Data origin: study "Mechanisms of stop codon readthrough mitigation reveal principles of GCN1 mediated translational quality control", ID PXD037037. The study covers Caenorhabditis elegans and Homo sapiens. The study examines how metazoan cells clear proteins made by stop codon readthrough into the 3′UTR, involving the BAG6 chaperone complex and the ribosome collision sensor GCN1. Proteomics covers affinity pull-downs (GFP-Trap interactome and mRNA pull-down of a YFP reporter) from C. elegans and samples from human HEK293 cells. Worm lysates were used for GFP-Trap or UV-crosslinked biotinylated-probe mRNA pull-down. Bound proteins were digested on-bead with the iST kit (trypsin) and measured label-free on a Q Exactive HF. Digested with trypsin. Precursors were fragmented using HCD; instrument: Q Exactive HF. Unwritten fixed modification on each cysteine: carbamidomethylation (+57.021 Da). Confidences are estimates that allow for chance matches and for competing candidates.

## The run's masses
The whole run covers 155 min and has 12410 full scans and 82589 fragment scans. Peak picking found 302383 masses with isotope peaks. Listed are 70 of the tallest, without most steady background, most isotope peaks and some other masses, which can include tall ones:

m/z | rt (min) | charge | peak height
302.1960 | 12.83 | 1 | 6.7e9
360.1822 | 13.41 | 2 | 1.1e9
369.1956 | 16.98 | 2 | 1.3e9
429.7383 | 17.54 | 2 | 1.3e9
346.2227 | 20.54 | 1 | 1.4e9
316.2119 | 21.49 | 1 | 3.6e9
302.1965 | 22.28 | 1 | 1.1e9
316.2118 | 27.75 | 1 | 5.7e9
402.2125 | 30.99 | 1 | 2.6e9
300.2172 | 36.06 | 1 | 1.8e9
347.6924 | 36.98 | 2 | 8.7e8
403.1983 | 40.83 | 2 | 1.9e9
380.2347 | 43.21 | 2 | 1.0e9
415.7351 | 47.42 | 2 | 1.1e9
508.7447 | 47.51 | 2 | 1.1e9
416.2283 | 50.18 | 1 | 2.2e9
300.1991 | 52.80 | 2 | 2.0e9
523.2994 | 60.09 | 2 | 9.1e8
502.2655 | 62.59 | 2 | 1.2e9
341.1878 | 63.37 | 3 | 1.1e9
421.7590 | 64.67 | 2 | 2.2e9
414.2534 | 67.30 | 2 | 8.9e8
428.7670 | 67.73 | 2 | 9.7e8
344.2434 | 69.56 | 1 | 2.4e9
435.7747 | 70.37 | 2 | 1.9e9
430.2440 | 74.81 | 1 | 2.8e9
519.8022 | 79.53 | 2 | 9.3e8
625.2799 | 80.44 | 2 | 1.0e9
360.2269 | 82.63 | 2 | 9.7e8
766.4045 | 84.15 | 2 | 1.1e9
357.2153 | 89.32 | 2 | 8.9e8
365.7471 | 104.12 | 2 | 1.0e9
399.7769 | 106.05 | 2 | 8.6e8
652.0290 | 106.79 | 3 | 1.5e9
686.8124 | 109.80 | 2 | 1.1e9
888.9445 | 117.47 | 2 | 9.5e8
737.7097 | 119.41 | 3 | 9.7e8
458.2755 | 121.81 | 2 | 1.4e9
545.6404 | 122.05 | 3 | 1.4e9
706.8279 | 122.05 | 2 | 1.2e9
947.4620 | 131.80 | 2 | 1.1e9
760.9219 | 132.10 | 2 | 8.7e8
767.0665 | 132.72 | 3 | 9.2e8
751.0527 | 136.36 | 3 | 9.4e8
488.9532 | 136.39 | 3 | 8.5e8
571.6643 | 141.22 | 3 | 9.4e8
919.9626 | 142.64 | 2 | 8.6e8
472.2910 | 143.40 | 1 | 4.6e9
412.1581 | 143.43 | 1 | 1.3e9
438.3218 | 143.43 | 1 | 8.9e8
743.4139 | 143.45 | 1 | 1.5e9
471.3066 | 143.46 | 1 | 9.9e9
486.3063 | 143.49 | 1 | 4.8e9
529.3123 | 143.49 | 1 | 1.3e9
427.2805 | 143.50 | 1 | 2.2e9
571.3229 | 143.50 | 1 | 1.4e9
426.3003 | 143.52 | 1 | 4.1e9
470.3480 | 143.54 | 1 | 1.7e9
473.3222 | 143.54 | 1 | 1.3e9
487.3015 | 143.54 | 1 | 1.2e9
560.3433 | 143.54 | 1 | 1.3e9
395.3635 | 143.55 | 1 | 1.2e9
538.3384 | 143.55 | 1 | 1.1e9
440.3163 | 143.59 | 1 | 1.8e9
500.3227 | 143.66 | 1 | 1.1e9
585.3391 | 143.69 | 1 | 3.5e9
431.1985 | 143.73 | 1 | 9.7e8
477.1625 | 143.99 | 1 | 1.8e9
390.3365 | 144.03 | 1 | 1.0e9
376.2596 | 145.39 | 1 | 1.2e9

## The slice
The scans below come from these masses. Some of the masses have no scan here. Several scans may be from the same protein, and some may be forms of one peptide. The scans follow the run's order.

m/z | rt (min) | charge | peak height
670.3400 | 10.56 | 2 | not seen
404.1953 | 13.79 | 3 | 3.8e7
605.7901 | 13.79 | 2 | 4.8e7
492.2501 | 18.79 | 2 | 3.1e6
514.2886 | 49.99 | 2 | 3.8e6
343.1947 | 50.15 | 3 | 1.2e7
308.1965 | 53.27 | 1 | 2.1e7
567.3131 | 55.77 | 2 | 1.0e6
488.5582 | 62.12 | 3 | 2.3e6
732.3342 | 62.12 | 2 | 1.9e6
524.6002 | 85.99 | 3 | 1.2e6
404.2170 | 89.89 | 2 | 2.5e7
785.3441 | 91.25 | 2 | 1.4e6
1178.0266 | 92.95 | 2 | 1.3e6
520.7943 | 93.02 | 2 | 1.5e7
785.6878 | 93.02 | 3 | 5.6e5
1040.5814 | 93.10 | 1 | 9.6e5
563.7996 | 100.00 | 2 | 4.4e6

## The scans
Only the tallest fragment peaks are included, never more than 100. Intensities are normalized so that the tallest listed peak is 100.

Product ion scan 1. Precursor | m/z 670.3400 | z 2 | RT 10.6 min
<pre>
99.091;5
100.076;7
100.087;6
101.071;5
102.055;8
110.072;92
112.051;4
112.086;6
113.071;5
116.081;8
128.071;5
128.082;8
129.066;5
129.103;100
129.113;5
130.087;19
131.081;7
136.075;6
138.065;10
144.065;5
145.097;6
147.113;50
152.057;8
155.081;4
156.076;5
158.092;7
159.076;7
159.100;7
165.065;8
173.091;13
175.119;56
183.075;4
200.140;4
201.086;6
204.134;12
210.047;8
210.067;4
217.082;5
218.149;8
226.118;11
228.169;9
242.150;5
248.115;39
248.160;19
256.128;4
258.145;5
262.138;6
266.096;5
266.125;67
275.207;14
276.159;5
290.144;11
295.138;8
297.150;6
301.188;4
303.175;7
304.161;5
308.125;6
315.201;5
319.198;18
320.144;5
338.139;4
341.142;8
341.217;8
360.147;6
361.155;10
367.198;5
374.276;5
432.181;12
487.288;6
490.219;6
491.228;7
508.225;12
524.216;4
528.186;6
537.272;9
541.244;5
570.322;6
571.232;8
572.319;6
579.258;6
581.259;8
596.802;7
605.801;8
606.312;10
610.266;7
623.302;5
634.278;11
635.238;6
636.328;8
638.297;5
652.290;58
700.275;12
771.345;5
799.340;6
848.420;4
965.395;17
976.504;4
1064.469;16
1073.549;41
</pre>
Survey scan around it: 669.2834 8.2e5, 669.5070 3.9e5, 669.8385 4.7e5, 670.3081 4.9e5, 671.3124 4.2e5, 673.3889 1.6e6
Peaks accounted for: 129.103 [y1-H2O], 110.072 [immonium H], 266.125 [b3], 147.113 [y1], 1073.549 [y9], 248.115 [b3-H2O], 130.087 [y1-NH3], 965.395 [b9], 1064.469 [b10], 275.207 [y2], 700.275 [internal PQDTEE], 537.272 [y9²⁺], 102.055 [immonium E], 605.801 [y10²⁺], 341.142 [internal PQD], 571.232 [internal PQDTE], 596.802 [y10-H2O²⁺], 491.228 [b5], 129.066 [b2], 101.071 [a2], 374.276 [y3], 976.504 [y8], 524.216 [b10-NH3²⁺]
Best candidate: GAHPQDTEEVKK as its M+1 isotope [0.99]
From: Prolyl carboxy peptidase like protein 5 (pcp-5, P34676)

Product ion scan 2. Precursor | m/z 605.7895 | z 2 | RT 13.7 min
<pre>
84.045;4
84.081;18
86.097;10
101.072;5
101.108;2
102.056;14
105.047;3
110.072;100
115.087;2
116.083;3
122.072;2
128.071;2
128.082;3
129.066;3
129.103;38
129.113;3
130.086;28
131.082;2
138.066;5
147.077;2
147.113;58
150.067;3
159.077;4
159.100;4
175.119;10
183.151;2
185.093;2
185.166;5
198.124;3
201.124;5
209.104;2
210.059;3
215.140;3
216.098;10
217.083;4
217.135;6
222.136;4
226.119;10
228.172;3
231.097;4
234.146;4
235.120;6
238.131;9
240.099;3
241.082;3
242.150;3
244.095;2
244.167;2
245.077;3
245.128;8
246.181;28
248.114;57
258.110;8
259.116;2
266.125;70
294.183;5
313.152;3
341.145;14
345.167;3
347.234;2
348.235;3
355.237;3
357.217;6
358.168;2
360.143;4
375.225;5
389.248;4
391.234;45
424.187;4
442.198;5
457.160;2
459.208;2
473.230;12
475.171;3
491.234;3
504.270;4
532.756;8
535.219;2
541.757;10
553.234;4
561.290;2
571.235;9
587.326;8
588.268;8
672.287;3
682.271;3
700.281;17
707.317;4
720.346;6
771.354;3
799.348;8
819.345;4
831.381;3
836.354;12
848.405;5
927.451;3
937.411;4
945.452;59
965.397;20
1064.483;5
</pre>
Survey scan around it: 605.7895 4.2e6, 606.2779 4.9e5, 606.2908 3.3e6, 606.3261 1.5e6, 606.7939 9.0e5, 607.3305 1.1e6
Peaks accounted for: 110.072 [immonium H], 266.125 [b3], 945.452 [y8], 147.113 [y1], 248.114 [b3-H2O], 129.103 [y1-H2O], 246.181 [y2], 130.086 [y1-NH3], 965.397 [b9], 84.081 [immonium K-NH3], 700.281 [internal PQDTEE], 341.145 [internal PQD], 102.056 [immonium E], 473.230 [y8²⁺], 836.354 [b8], 226.119 [internal PQ], 216.098 [internal QD-CO], 541.757 [y9²⁺], 571.235 [internal PQDTE], 238.131 [a3], 532.756 [y9-H2O²⁺], 235.120 [internal HP], 720.346 [y6], 357.217 [y3-H2O], 1064.483 [b10], 848.405 [y7], 101.072 [a2], 375.225 [y3], 84.045 [immonium E-H2O], 217.083 [internal DT], 231.097 [internal TE], 504.270 [y4], 360.143 [internal TEE], 707.317 [b7], 228.172 [y2-H2O], 927.451 [y8-H2O], 831.381 [y7-NH3], 475.171 [internal DTEE], 129.066 [b2], 345.167 [b4-H2O], 198.124 [internal PQ-CO], 491.234 [b5], 101.108 [immonium K], 209.104 [internal AH], 459.208 [internal TEEV], 244.095 [internal QD]
Best candidate: GAHPQDTEEVK [0.99]
From: Prolyl carboxy peptidase like protein 5 (pcp-5, P34676)

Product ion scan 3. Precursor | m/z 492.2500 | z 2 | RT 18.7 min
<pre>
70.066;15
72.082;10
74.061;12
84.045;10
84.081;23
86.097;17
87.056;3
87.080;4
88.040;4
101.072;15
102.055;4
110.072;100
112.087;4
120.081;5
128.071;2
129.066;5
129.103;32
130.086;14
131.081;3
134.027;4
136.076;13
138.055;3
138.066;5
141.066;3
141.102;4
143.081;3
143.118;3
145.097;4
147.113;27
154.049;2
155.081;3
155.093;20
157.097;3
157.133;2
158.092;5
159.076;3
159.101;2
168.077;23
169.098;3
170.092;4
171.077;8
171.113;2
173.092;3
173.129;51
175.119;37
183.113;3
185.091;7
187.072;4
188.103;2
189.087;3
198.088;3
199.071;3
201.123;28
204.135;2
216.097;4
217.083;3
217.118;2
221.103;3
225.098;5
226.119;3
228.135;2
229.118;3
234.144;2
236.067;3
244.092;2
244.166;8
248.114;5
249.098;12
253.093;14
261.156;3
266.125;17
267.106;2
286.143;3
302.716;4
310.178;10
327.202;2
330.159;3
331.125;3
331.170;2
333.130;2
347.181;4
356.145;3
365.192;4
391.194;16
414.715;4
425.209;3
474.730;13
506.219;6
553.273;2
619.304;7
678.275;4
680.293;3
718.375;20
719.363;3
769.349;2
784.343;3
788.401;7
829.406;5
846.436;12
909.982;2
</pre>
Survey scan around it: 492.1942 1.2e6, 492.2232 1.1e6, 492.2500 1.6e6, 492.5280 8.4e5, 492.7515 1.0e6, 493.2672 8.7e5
Peaks accounted for: 110.072 [immonium H], 175.119 [y1], 718.375 [y6], 86.097 [immonium L/I], 266.125 [b2], 391.194 [y3], 101.072 [immonium Q], 249.098 [b2-NH3], 846.436 [y7], 74.061 [immonium T], 72.082 [immonium V], 84.045 [immonium Q-NH3], 619.304 [y5], 506.219 [y4], 158.092 [y1-NH3], 248.114 [b2-H2O], 829.406 [y7-NH3], 414.715 [y7-H2O²⁺], 365.192 [b3], 88.040 [immonium D], 112.087 [immonium R-NH3], 347.181 [b3-H2O]
Best candidate: HQVIDTDR [0.99]
From: Mitotic checkpoint serine/threonine-protein kinase bub-1 (bub-1, Q21776)

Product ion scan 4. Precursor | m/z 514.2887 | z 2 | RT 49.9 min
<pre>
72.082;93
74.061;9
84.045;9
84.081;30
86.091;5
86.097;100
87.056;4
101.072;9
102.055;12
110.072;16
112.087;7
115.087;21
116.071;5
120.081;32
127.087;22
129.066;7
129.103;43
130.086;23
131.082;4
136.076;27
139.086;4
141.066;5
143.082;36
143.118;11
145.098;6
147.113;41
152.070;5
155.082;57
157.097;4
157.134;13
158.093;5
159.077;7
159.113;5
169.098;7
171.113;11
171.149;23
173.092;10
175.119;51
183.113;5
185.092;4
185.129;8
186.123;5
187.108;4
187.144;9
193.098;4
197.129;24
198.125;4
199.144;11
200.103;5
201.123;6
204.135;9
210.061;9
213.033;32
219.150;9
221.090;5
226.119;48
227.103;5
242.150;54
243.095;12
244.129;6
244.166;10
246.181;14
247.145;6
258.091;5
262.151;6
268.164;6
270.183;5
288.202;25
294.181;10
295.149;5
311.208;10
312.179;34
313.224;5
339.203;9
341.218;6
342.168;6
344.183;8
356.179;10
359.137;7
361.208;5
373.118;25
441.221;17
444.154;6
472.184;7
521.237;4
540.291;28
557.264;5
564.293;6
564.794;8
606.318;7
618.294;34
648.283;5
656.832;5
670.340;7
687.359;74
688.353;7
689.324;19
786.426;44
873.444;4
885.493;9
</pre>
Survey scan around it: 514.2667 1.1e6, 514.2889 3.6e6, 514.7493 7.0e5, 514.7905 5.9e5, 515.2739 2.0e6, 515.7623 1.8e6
Peaks accounted for: 72.082 [immonium V], 687.359 [y5], 242.150 [b3], 175.119 [y1], 786.426 [y6], 143.082 [b2], 312.179 [y2], 120.081 [immonium F], 540.291 [y4], 115.087 [a2], 441.221 [y3], 110.072 [immonium H], 102.055 [immonium E], 84.045 [immonium E-H2O], 885.493 [y7], 344.183 [y5²⁺], 112.087 [immonium R-NH3], 341.218 [b4], 295.149 [y2-NH3], 270.183 [internal AVV], 158.093 [y1-NH3], 313.224 [a4]
Best candidate: AAVVFVEHR [0.99]
From: Prolyl carboxy peptidase like protein 5 (pcp-5, P34676)

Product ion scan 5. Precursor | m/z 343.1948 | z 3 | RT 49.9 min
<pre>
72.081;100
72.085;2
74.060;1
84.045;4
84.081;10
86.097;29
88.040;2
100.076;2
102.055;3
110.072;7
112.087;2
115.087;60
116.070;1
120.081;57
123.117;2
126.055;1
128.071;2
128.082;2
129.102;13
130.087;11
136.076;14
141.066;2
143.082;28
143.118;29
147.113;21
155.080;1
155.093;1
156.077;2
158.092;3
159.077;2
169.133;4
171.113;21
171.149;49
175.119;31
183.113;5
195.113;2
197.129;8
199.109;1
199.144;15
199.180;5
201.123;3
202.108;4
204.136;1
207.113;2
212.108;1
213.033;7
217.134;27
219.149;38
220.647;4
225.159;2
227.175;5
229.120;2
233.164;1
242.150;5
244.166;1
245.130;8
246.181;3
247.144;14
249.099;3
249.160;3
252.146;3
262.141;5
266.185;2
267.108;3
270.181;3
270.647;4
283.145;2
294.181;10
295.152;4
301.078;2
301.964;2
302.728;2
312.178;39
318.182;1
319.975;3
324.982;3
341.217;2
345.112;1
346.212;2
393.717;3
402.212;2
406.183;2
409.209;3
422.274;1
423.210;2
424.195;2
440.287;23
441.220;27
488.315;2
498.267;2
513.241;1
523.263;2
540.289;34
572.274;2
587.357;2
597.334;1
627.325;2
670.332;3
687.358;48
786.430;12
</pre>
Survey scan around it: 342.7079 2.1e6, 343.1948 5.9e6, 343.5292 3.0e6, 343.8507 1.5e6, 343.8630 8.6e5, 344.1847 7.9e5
The same neutral mass as scan 4, in a different charge state and at about the same time. The peaks in common include scan 4's b3, b4, y1, y2, y3, y4, y5 and y6.
Peaks accounted for: 72.081 [immonium V], 115.087 [a2], 120.081 [immonium F], 171.149 [internal VV-CO], 687.358 [y5], 312.178 [y2], 219.149 [internal VF-CO], 540.289 [y4], 175.119 [y1], 143.118 [internal AV-CO], 143.082 [b2], 441.220 [y3], 171.113 [internal AV], 199.144 [internal VV], 247.144 [internal VF], 786.430 [y6], 110.072 [immonium H], 242.150 [b3], 270.647 [y4²⁺], 295.152 [y2-NH3], 84.045 [immonium E-H2O], 393.717 [y6²⁺], 267.108 [internal EH], 249.099 [internal EH-H2O], 201.123 [internal VE-CO], 158.092 [y1-NH3], 270.181 [internal AVV], 670.332 [y5-NH3], 102.055 [immonium E], 112.087 [immonium R-NH3], 423.210 [y3-H2O], 587.357 [b6], 341.217 [b4], 424.195 [y3-NH3], 523.263 [y4-NH3], 346.212 [internal VVF], 229.120 [internal VE], 212.108 [y3-H2O²⁺]
Best candidate: AAVVFVEHR [0.99]
From: Prolyl carboxy peptidase like protein 5 (pcp-5, P34676)

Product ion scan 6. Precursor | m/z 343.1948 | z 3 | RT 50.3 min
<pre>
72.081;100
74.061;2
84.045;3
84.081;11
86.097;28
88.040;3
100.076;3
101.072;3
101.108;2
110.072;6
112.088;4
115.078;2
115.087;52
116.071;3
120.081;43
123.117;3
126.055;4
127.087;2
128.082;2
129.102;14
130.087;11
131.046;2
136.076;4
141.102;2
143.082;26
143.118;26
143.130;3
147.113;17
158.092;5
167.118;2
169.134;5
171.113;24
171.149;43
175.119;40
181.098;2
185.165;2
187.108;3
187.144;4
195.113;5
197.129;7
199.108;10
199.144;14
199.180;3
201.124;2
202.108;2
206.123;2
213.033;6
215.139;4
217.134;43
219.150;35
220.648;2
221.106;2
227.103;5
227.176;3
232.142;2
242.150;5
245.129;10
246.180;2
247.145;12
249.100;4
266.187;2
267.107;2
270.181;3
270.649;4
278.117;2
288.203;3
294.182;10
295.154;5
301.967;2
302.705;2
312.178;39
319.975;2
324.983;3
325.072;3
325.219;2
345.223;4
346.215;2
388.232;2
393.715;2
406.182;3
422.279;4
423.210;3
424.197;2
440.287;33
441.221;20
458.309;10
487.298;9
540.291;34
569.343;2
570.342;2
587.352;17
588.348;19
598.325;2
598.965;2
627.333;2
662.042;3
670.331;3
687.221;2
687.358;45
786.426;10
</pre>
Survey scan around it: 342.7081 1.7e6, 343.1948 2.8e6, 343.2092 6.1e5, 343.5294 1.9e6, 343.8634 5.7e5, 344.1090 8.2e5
The same precursor as scan 5 and at about the same time. Shared peaks include that scan's y1, y2, y3, y4, y4²⁺, y5, y6 and y6²⁺.
Peaks accounted for: 72.081 [immonium V], 115.087 [a2], 687.358 [y5], 120.081 [immonium F], 171.149 [internal VV-CO], 175.119 [y1], 312.178 [y2], 219.150 [internal VF-CO], 540.291 [y4], 143.118 [internal AV-CO], 143.082 [b2], 171.113 [internal AV], 441.221 [y3], 587.352 [b6], 199.144 [internal VV], 247.145 [internal VF], 786.426 [y6], 110.072 [immonium H], 242.150 [b3], 158.092 [y1-NH3], 295.154 [y2-NH3], 270.649 [y4²⁺], 112.088 [immonium R-NH3], 249.100 [internal EH-H2O], 84.045 [immonium E-H2O], 670.331 [y5-NH3], 270.181 [internal AVV], 423.210 [y3-H2O], 424.197 [y3-NH3], 267.107 [internal EH], 393.715 [y6²⁺], 346.215 [internal VVF], 569.343 [b6-H2O]
Best candidate: AAVVFVEHR [0.99]
From: Prolyl carboxy peptidase like protein 5 (pcp-5, P34676)

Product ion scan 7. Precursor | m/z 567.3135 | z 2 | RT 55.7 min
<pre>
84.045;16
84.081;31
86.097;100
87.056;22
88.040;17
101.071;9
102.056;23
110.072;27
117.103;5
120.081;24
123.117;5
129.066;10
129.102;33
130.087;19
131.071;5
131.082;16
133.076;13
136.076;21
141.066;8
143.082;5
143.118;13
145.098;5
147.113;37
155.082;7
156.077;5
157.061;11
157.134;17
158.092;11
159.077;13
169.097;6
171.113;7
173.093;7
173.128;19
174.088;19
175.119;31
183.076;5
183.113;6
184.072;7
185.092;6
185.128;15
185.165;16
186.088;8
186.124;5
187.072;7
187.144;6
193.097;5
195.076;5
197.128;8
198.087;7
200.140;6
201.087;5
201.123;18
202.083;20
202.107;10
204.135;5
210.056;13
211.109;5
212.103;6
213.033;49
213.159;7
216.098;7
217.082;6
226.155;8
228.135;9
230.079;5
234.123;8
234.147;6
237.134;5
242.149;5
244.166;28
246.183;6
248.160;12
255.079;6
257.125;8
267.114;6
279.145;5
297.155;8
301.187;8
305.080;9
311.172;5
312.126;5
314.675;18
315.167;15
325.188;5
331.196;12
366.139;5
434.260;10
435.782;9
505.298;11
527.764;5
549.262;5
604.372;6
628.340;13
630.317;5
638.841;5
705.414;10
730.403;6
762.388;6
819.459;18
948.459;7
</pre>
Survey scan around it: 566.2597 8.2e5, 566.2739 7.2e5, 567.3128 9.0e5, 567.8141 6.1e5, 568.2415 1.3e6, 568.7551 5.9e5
Peaks accounted for: 86.097 [immonium L/I], 147.113 [y1], 129.102 [y1-H2O], 84.081 [immonium K-NH3], 87.056 [a1], 202.083 [b2], 174.088 [a2], 130.087 [y1-NH3], 819.459 [y8], 315.167 [b3], 505.298 [y5], 434.260 [y4], 705.414 [y7], 297.155 [b3-H2O], 184.072 [b2-H2O], 604.372 [y6], 246.183 [y2]
Best candidate: NSLNTVASTVK [0.99]
From: Tetraspanin (tsp-6, G4RWX0)

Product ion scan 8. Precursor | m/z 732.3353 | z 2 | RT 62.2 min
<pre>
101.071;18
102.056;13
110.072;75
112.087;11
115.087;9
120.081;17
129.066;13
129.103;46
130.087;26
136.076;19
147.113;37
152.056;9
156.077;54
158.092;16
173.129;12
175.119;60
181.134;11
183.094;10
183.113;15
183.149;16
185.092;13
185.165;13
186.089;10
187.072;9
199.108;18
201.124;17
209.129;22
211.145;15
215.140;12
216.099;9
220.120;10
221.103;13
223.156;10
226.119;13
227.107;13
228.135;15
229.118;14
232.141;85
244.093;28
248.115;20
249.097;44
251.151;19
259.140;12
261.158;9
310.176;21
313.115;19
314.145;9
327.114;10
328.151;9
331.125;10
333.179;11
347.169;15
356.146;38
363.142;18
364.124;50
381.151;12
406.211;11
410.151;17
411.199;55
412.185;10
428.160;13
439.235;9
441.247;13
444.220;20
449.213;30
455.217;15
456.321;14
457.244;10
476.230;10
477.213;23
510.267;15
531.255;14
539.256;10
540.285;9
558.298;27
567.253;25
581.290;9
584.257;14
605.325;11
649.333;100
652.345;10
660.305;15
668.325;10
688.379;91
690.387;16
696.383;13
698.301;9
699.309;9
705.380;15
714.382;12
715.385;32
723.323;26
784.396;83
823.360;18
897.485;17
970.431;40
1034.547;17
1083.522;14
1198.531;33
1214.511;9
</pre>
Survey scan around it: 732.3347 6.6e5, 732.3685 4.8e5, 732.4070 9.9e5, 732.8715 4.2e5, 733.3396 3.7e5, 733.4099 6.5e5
Peaks accounted for: 232.141 [y2], 110.072 [immonium H], 175.119 [y1], 364.124 [b3-NH3], 249.097 [b2-NH3], 970.431 [y8], 1198.531 [y10], 723.323 [prec-H2O²⁺], 477.213 [b4-NH3], 248.115 [b2-H2O], 444.220 [y4], 136.076 [immonium Y], 363.142 [b3-H2O], 101.071 [a1], 823.360 [y7], 120.081 [immonium F], 158.092 [y1-NH3], 347.169 [y3], 660.305 [y6], 531.255 [y5], 1083.522 [y9], 102.056 [immonium E], 381.151 [b3], 112.087 [immonium R-NH3], 412.185 [y7²⁺], 476.230 [b4-H2O], 539.256 [internal DIFY], 1214.511 [b10-H2O]
Best candidate: QHDIFYESPN(deam)GR [0.99]
From: CYTH domain-containing protein (CELE_F35D11.4, Q20034)

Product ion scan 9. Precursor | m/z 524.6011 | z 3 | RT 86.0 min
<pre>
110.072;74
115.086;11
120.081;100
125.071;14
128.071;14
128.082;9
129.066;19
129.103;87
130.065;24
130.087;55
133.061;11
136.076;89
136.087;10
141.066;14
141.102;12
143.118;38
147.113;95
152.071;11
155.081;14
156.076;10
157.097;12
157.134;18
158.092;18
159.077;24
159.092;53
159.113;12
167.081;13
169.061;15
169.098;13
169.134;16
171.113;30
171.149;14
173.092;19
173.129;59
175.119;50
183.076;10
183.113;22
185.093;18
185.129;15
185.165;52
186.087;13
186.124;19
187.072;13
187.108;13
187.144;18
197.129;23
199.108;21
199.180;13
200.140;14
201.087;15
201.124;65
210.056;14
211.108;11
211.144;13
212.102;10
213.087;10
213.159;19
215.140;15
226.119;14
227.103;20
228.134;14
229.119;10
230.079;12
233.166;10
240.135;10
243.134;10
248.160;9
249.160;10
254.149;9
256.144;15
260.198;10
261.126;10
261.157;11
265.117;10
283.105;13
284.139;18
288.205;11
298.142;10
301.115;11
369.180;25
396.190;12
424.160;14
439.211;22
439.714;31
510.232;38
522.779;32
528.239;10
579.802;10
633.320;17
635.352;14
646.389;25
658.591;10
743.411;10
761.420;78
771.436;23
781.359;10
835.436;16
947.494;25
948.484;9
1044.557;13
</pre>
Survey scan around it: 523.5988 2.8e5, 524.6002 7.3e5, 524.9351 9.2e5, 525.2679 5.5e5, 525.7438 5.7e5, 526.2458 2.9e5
Peaks accounted for: 147.113 [y1], 129.103 [y1-H2O], 761.420 [y6], 130.087 [y1-NH3], 159.092 [immonium W], 510.232 [b5-H2O], 522.779 [y8²⁺], 947.494 [y7], 646.389 [y5], 158.092 [a2], 169.061 [b2-NH3], 200.140 [y3-NH3²⁺], 283.105 [b3-H2O], 186.087 [b2], 1044.557 [y8], 396.190 [b4-H2O], 301.115 [b3], 528.239 [b5], 579.802 [y9²⁺], 743.411 [y6-H2O]
Best candidate: QGDINPWDETLRK [0.98]
From: Mitotic checkpoint serine/threonine-protein kinase bub-1 (bub-1, Q21776)

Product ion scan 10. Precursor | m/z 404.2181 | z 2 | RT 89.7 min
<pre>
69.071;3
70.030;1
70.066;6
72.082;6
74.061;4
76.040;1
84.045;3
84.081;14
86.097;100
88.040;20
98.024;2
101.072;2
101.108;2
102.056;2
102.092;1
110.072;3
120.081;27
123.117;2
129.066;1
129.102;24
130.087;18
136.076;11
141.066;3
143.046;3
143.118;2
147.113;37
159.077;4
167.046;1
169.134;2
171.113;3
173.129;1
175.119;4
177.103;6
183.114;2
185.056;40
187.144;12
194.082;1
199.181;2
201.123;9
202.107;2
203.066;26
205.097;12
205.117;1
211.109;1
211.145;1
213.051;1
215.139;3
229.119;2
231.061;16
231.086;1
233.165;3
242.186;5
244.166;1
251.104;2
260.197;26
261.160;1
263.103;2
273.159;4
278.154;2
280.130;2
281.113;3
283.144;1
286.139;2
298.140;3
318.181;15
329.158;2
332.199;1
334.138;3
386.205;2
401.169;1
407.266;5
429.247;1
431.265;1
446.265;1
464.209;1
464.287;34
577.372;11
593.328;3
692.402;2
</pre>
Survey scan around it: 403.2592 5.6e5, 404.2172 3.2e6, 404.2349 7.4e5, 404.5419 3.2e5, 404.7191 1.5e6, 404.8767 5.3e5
Peaks accounted for: 86.097 [immonium L/I], 147.113 [y1], 464.287 [y4], 120.081 [immonium F], 260.197 [y2], 203.066 [a2], 129.102 [y1-H2O], 88.040 [a1], 130.087 [y1-NH3], 231.061 [b2], 318.181 [internal IGF], 84.081 [immonium K-NH3], 205.097 [internal GF], 577.372 [y5], 201.123 [internal DI-CO], 177.103 [internal GF-CO], 242.186 [y2-H2O], 407.266 [y3], 233.165 [internal FL-CO], 171.113 [internal IG], 143.118 [internal IG-CO], 229.119 [internal DI], 692.402 [y6], 286.139 [internal DIG], 101.108 [immonium K], 431.265 [internal IGFL], 261.160 [internal FL], 213.051 [b2-H2O], 401.169 [b4]
Best candidate: DDIGFLK [0.99]
From: Prolyl carboxy peptidase like protein 5 (pcp-5, P34676)

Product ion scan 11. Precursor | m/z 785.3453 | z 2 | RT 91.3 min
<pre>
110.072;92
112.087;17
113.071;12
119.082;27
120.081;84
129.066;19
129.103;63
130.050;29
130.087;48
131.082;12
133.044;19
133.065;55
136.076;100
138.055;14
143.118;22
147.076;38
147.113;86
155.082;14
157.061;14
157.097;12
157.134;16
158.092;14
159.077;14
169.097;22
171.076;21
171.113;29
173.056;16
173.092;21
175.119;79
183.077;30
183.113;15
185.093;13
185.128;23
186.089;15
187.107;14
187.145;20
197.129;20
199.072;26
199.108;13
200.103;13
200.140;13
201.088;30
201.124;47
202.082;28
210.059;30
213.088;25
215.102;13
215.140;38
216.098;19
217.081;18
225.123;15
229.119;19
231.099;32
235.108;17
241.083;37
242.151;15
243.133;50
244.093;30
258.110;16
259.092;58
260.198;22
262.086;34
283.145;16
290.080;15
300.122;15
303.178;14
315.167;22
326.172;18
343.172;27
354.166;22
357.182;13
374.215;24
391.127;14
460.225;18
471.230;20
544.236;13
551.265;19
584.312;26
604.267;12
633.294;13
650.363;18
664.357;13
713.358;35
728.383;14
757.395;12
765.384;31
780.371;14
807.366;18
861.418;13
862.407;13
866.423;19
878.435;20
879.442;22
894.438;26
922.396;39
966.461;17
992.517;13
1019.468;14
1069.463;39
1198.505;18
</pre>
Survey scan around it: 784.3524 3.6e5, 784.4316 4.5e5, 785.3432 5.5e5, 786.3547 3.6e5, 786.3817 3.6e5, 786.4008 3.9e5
Peaks accounted for: 147.113 [y1], 120.081 [immonium F], 129.103 [y1-H2O], 259.092 [b2], 130.087 [y1-NH3], 1069.463 [y9], 922.396 [y8], 241.083 [b2-H2O], 231.099 [a2], 354.166 [b3-H2O], 260.198 [y2], 315.167 [y6-H2O²⁺], 133.044 [immonium C(cam)], 807.366 [y7], 1198.505 [y10]
Best candidate: EELEFDCANSDLK [0.99]
From: KNL (Kinetochore null) Binding Protein (kbp-5, O44956)

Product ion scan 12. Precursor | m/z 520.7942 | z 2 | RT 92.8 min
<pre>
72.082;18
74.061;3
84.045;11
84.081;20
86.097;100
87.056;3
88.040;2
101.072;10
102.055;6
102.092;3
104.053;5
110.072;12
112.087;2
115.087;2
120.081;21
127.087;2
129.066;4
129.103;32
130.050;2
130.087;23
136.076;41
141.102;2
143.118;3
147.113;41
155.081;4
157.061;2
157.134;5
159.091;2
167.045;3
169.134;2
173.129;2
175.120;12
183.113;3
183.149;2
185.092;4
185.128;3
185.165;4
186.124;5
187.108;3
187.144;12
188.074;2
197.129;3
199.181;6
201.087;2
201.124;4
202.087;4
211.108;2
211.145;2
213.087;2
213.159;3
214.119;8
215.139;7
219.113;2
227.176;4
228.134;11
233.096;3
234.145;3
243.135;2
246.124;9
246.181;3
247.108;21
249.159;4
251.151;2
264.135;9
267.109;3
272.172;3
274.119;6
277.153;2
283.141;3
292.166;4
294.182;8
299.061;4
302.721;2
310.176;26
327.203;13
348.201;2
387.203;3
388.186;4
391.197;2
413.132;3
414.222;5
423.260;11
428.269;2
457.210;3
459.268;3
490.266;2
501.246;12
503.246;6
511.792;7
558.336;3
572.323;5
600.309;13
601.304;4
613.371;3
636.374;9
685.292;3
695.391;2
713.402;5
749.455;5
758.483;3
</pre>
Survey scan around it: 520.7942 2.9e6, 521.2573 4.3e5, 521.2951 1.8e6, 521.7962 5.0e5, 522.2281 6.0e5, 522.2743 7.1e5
Peaks accounted for: 86.097 [immonium L/I], 147.113 [y1], 136.076 [immonium Y], 129.103 [y1-H2O], 310.176 [y2], 130.087 [y1-NH3], 84.081 [immonium K-NH3], 72.082 [immonium V], 600.309 [b5-H2O], 327.203 [internal LNV], 501.246 [b4-H2O], 84.045 [immonium Q-NH3], 228.134 [internal LN], 423.260 [y3], 101.072 [a1], 264.135 [a2], 636.374 [y5], 214.119 [internal NV], 511.792 [prec-H2O²⁺], 274.119 [b2-H2O], 749.455 [y6], 713.402 [b6-H2O], 186.124 [internal NV-CO], 249.159 [internal YL-CO], 388.186 [b3-NH3], 292.166 [y2-H2O], 601.304 [b5-NH3], 185.165 [internal VL-CO], 387.203 [b3-H2O], 87.056 [immonium N], 213.159 [internal VL], 490.266 [internal YLNV], 277.153 [internal YL], 391.197 [internal YLN]
Best candidate: QYLNVLYK [0.95]
From: Prolyl carboxy peptidase like protein 5 (pcp-5, P34676)

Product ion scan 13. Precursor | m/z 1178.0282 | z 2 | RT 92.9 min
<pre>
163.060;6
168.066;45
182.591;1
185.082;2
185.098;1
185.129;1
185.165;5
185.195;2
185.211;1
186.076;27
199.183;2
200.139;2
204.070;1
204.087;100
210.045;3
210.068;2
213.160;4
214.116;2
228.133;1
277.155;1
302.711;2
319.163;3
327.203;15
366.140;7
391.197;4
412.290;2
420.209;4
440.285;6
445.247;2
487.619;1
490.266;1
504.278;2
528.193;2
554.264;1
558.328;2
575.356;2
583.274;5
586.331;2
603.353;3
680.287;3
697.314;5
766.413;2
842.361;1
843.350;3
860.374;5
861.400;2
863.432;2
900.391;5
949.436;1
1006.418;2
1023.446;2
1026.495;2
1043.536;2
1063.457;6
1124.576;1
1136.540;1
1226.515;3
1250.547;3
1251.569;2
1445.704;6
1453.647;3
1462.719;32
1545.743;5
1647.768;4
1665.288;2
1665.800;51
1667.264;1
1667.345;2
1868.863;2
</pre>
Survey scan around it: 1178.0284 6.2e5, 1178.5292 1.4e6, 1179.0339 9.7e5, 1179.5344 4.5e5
Peaks accounted for: 204.087 [ox HexNAc], 1665.800 [Y1], 168.066 [ox HexNAc-2H2O], 1462.719 [Y0], 186.076 [ox HexNAc-H2O], 327.203 [b3], 366.140 [ox HexHexNAc], 440.285 [b4], 860.374 [y7], 697.314 [y6], 185.165 [a2], 583.274 [y5], 420.209 [y4], 391.197 [internal NLY], 213.160 [b2], 1250.547 [y10], 319.163 [y3], 603.353 [b5], 680.287 [y6-NH3], 843.350 [y7-NH3], 1023.446 [y8], 412.290 [a4], 1043.536 [b8], 1026.495 [b8-NH3], 528.193 [ox Hex2HexNAc], 1868.863 [Y2], 200.139 [internal NL-CO], 863.432 [b7-NH3], 1006.418 [y8-NH3], 766.413 [b6], 575.356 [a5], 586.331 [b5-NH3], 1136.540 [y9], 277.155 [internal LY], 554.264 [internal NLYY], 228.133 [internal NL], 490.266 [internal VNLY], 842.361 [y7-H2O]
Best candidate: IVNLYYN(HexNAc2Hex3)YTGDK [0.90]
From: Prolyl carboxy peptidase like protein 5 (pcp-5, P34676)

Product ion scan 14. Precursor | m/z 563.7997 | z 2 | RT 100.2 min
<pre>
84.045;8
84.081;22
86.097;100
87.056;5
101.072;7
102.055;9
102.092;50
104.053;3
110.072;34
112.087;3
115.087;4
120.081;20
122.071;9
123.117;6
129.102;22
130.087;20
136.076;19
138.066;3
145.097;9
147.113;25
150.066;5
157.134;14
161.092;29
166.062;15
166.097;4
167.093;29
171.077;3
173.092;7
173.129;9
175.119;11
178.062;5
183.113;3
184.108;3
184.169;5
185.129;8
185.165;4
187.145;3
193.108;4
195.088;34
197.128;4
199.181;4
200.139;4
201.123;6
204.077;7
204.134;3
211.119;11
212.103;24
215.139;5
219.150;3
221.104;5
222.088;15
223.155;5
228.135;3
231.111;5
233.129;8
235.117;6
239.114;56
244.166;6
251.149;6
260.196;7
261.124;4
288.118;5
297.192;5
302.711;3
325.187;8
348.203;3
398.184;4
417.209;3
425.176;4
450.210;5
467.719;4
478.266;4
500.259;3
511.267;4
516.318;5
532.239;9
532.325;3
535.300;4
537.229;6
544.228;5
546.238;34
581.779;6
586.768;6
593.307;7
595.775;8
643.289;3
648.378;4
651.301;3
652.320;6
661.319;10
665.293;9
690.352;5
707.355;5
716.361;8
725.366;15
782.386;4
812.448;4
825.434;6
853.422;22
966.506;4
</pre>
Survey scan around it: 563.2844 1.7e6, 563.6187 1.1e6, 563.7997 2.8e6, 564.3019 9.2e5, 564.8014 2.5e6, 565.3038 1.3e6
Peaks accounted for: 86.097 [immonium L/I], 110.072 [immonium H], 161.092 [y2], 853.422 [b8], 136.076 [immonium Y], 725.366 [b6], 233.129 [a2], 707.355 [b6-H2O], 261.124 [b2], 782.386 [b7], 511.267 [b4], 966.506 [b9], 398.184 [b3], 348.203 [internal PHI]
Best candidate: YPHIVDGAIAA [0.80]
From: Prolyl carboxy peptidase like protein 5 (pcp-5, P34676), if the peptide is right

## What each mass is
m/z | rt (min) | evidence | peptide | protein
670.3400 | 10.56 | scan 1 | GAHPQDTEEVKK as its M+1 isotope | pcp-5
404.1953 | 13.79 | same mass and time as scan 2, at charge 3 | GAHPQDTEEVK | pcp-5
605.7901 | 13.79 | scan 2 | GAHPQDTEEVK | pcp-5
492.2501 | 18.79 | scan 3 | HQVIDTDR | bub-1
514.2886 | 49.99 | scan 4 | AAVVFVEHR | pcp-5
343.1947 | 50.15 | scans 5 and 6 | AAVVFVEHR | pcp-5
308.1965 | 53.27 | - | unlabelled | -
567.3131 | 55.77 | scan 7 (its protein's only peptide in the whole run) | NSLNTVASTVK | tsp-6 (rests on one peptide)
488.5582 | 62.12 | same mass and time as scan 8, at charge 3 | QHDIFYESPN(deam)GR | CYTH domain-containing protein (Q20034)
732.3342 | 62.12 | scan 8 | QHDIFYESPN(deam)GR | CYTH domain-containing protein (Q20034)
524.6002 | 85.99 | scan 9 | QGDINPWDETLRK | bub-1
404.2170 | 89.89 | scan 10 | DDIGFLK | pcp-5
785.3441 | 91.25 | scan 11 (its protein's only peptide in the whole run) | EELEFDCANSDLK | kbp-5 (rests on one peptide)
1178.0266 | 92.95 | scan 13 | IVNLYYN(HexNAc2Hex3)YTGDK | pcp-5
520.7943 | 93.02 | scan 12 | QYLNVLYK | pcp-5
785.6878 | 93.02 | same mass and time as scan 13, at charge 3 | IVNLYYN(HexNAc2Hex3)YTGDK | pcp-5
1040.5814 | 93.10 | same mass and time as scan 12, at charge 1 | QYLNVLYK | pcp-5
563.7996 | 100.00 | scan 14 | YPHIVDGAIAA (uncertain) | pcp-5, if the peptide is right

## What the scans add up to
- Scans 1, 2, 4, 5, 6, 10, 12 and 13: 6 peptides of Prolyl carboxy peptidase like protein 5 (pcp-5, P34676). These scans cover residues 107-115, 248-255, 266-272, 326-337 and 472-483 of its 507 residues. Scan 14 may belong here too.
- Scans 3 and 9: 2 peptides of Mitotic checkpoint serine/threonine-protein kinase bub-1 (bub-1, Q21776). These scans cover residues 254-261 and 643-655 of its 987 residues.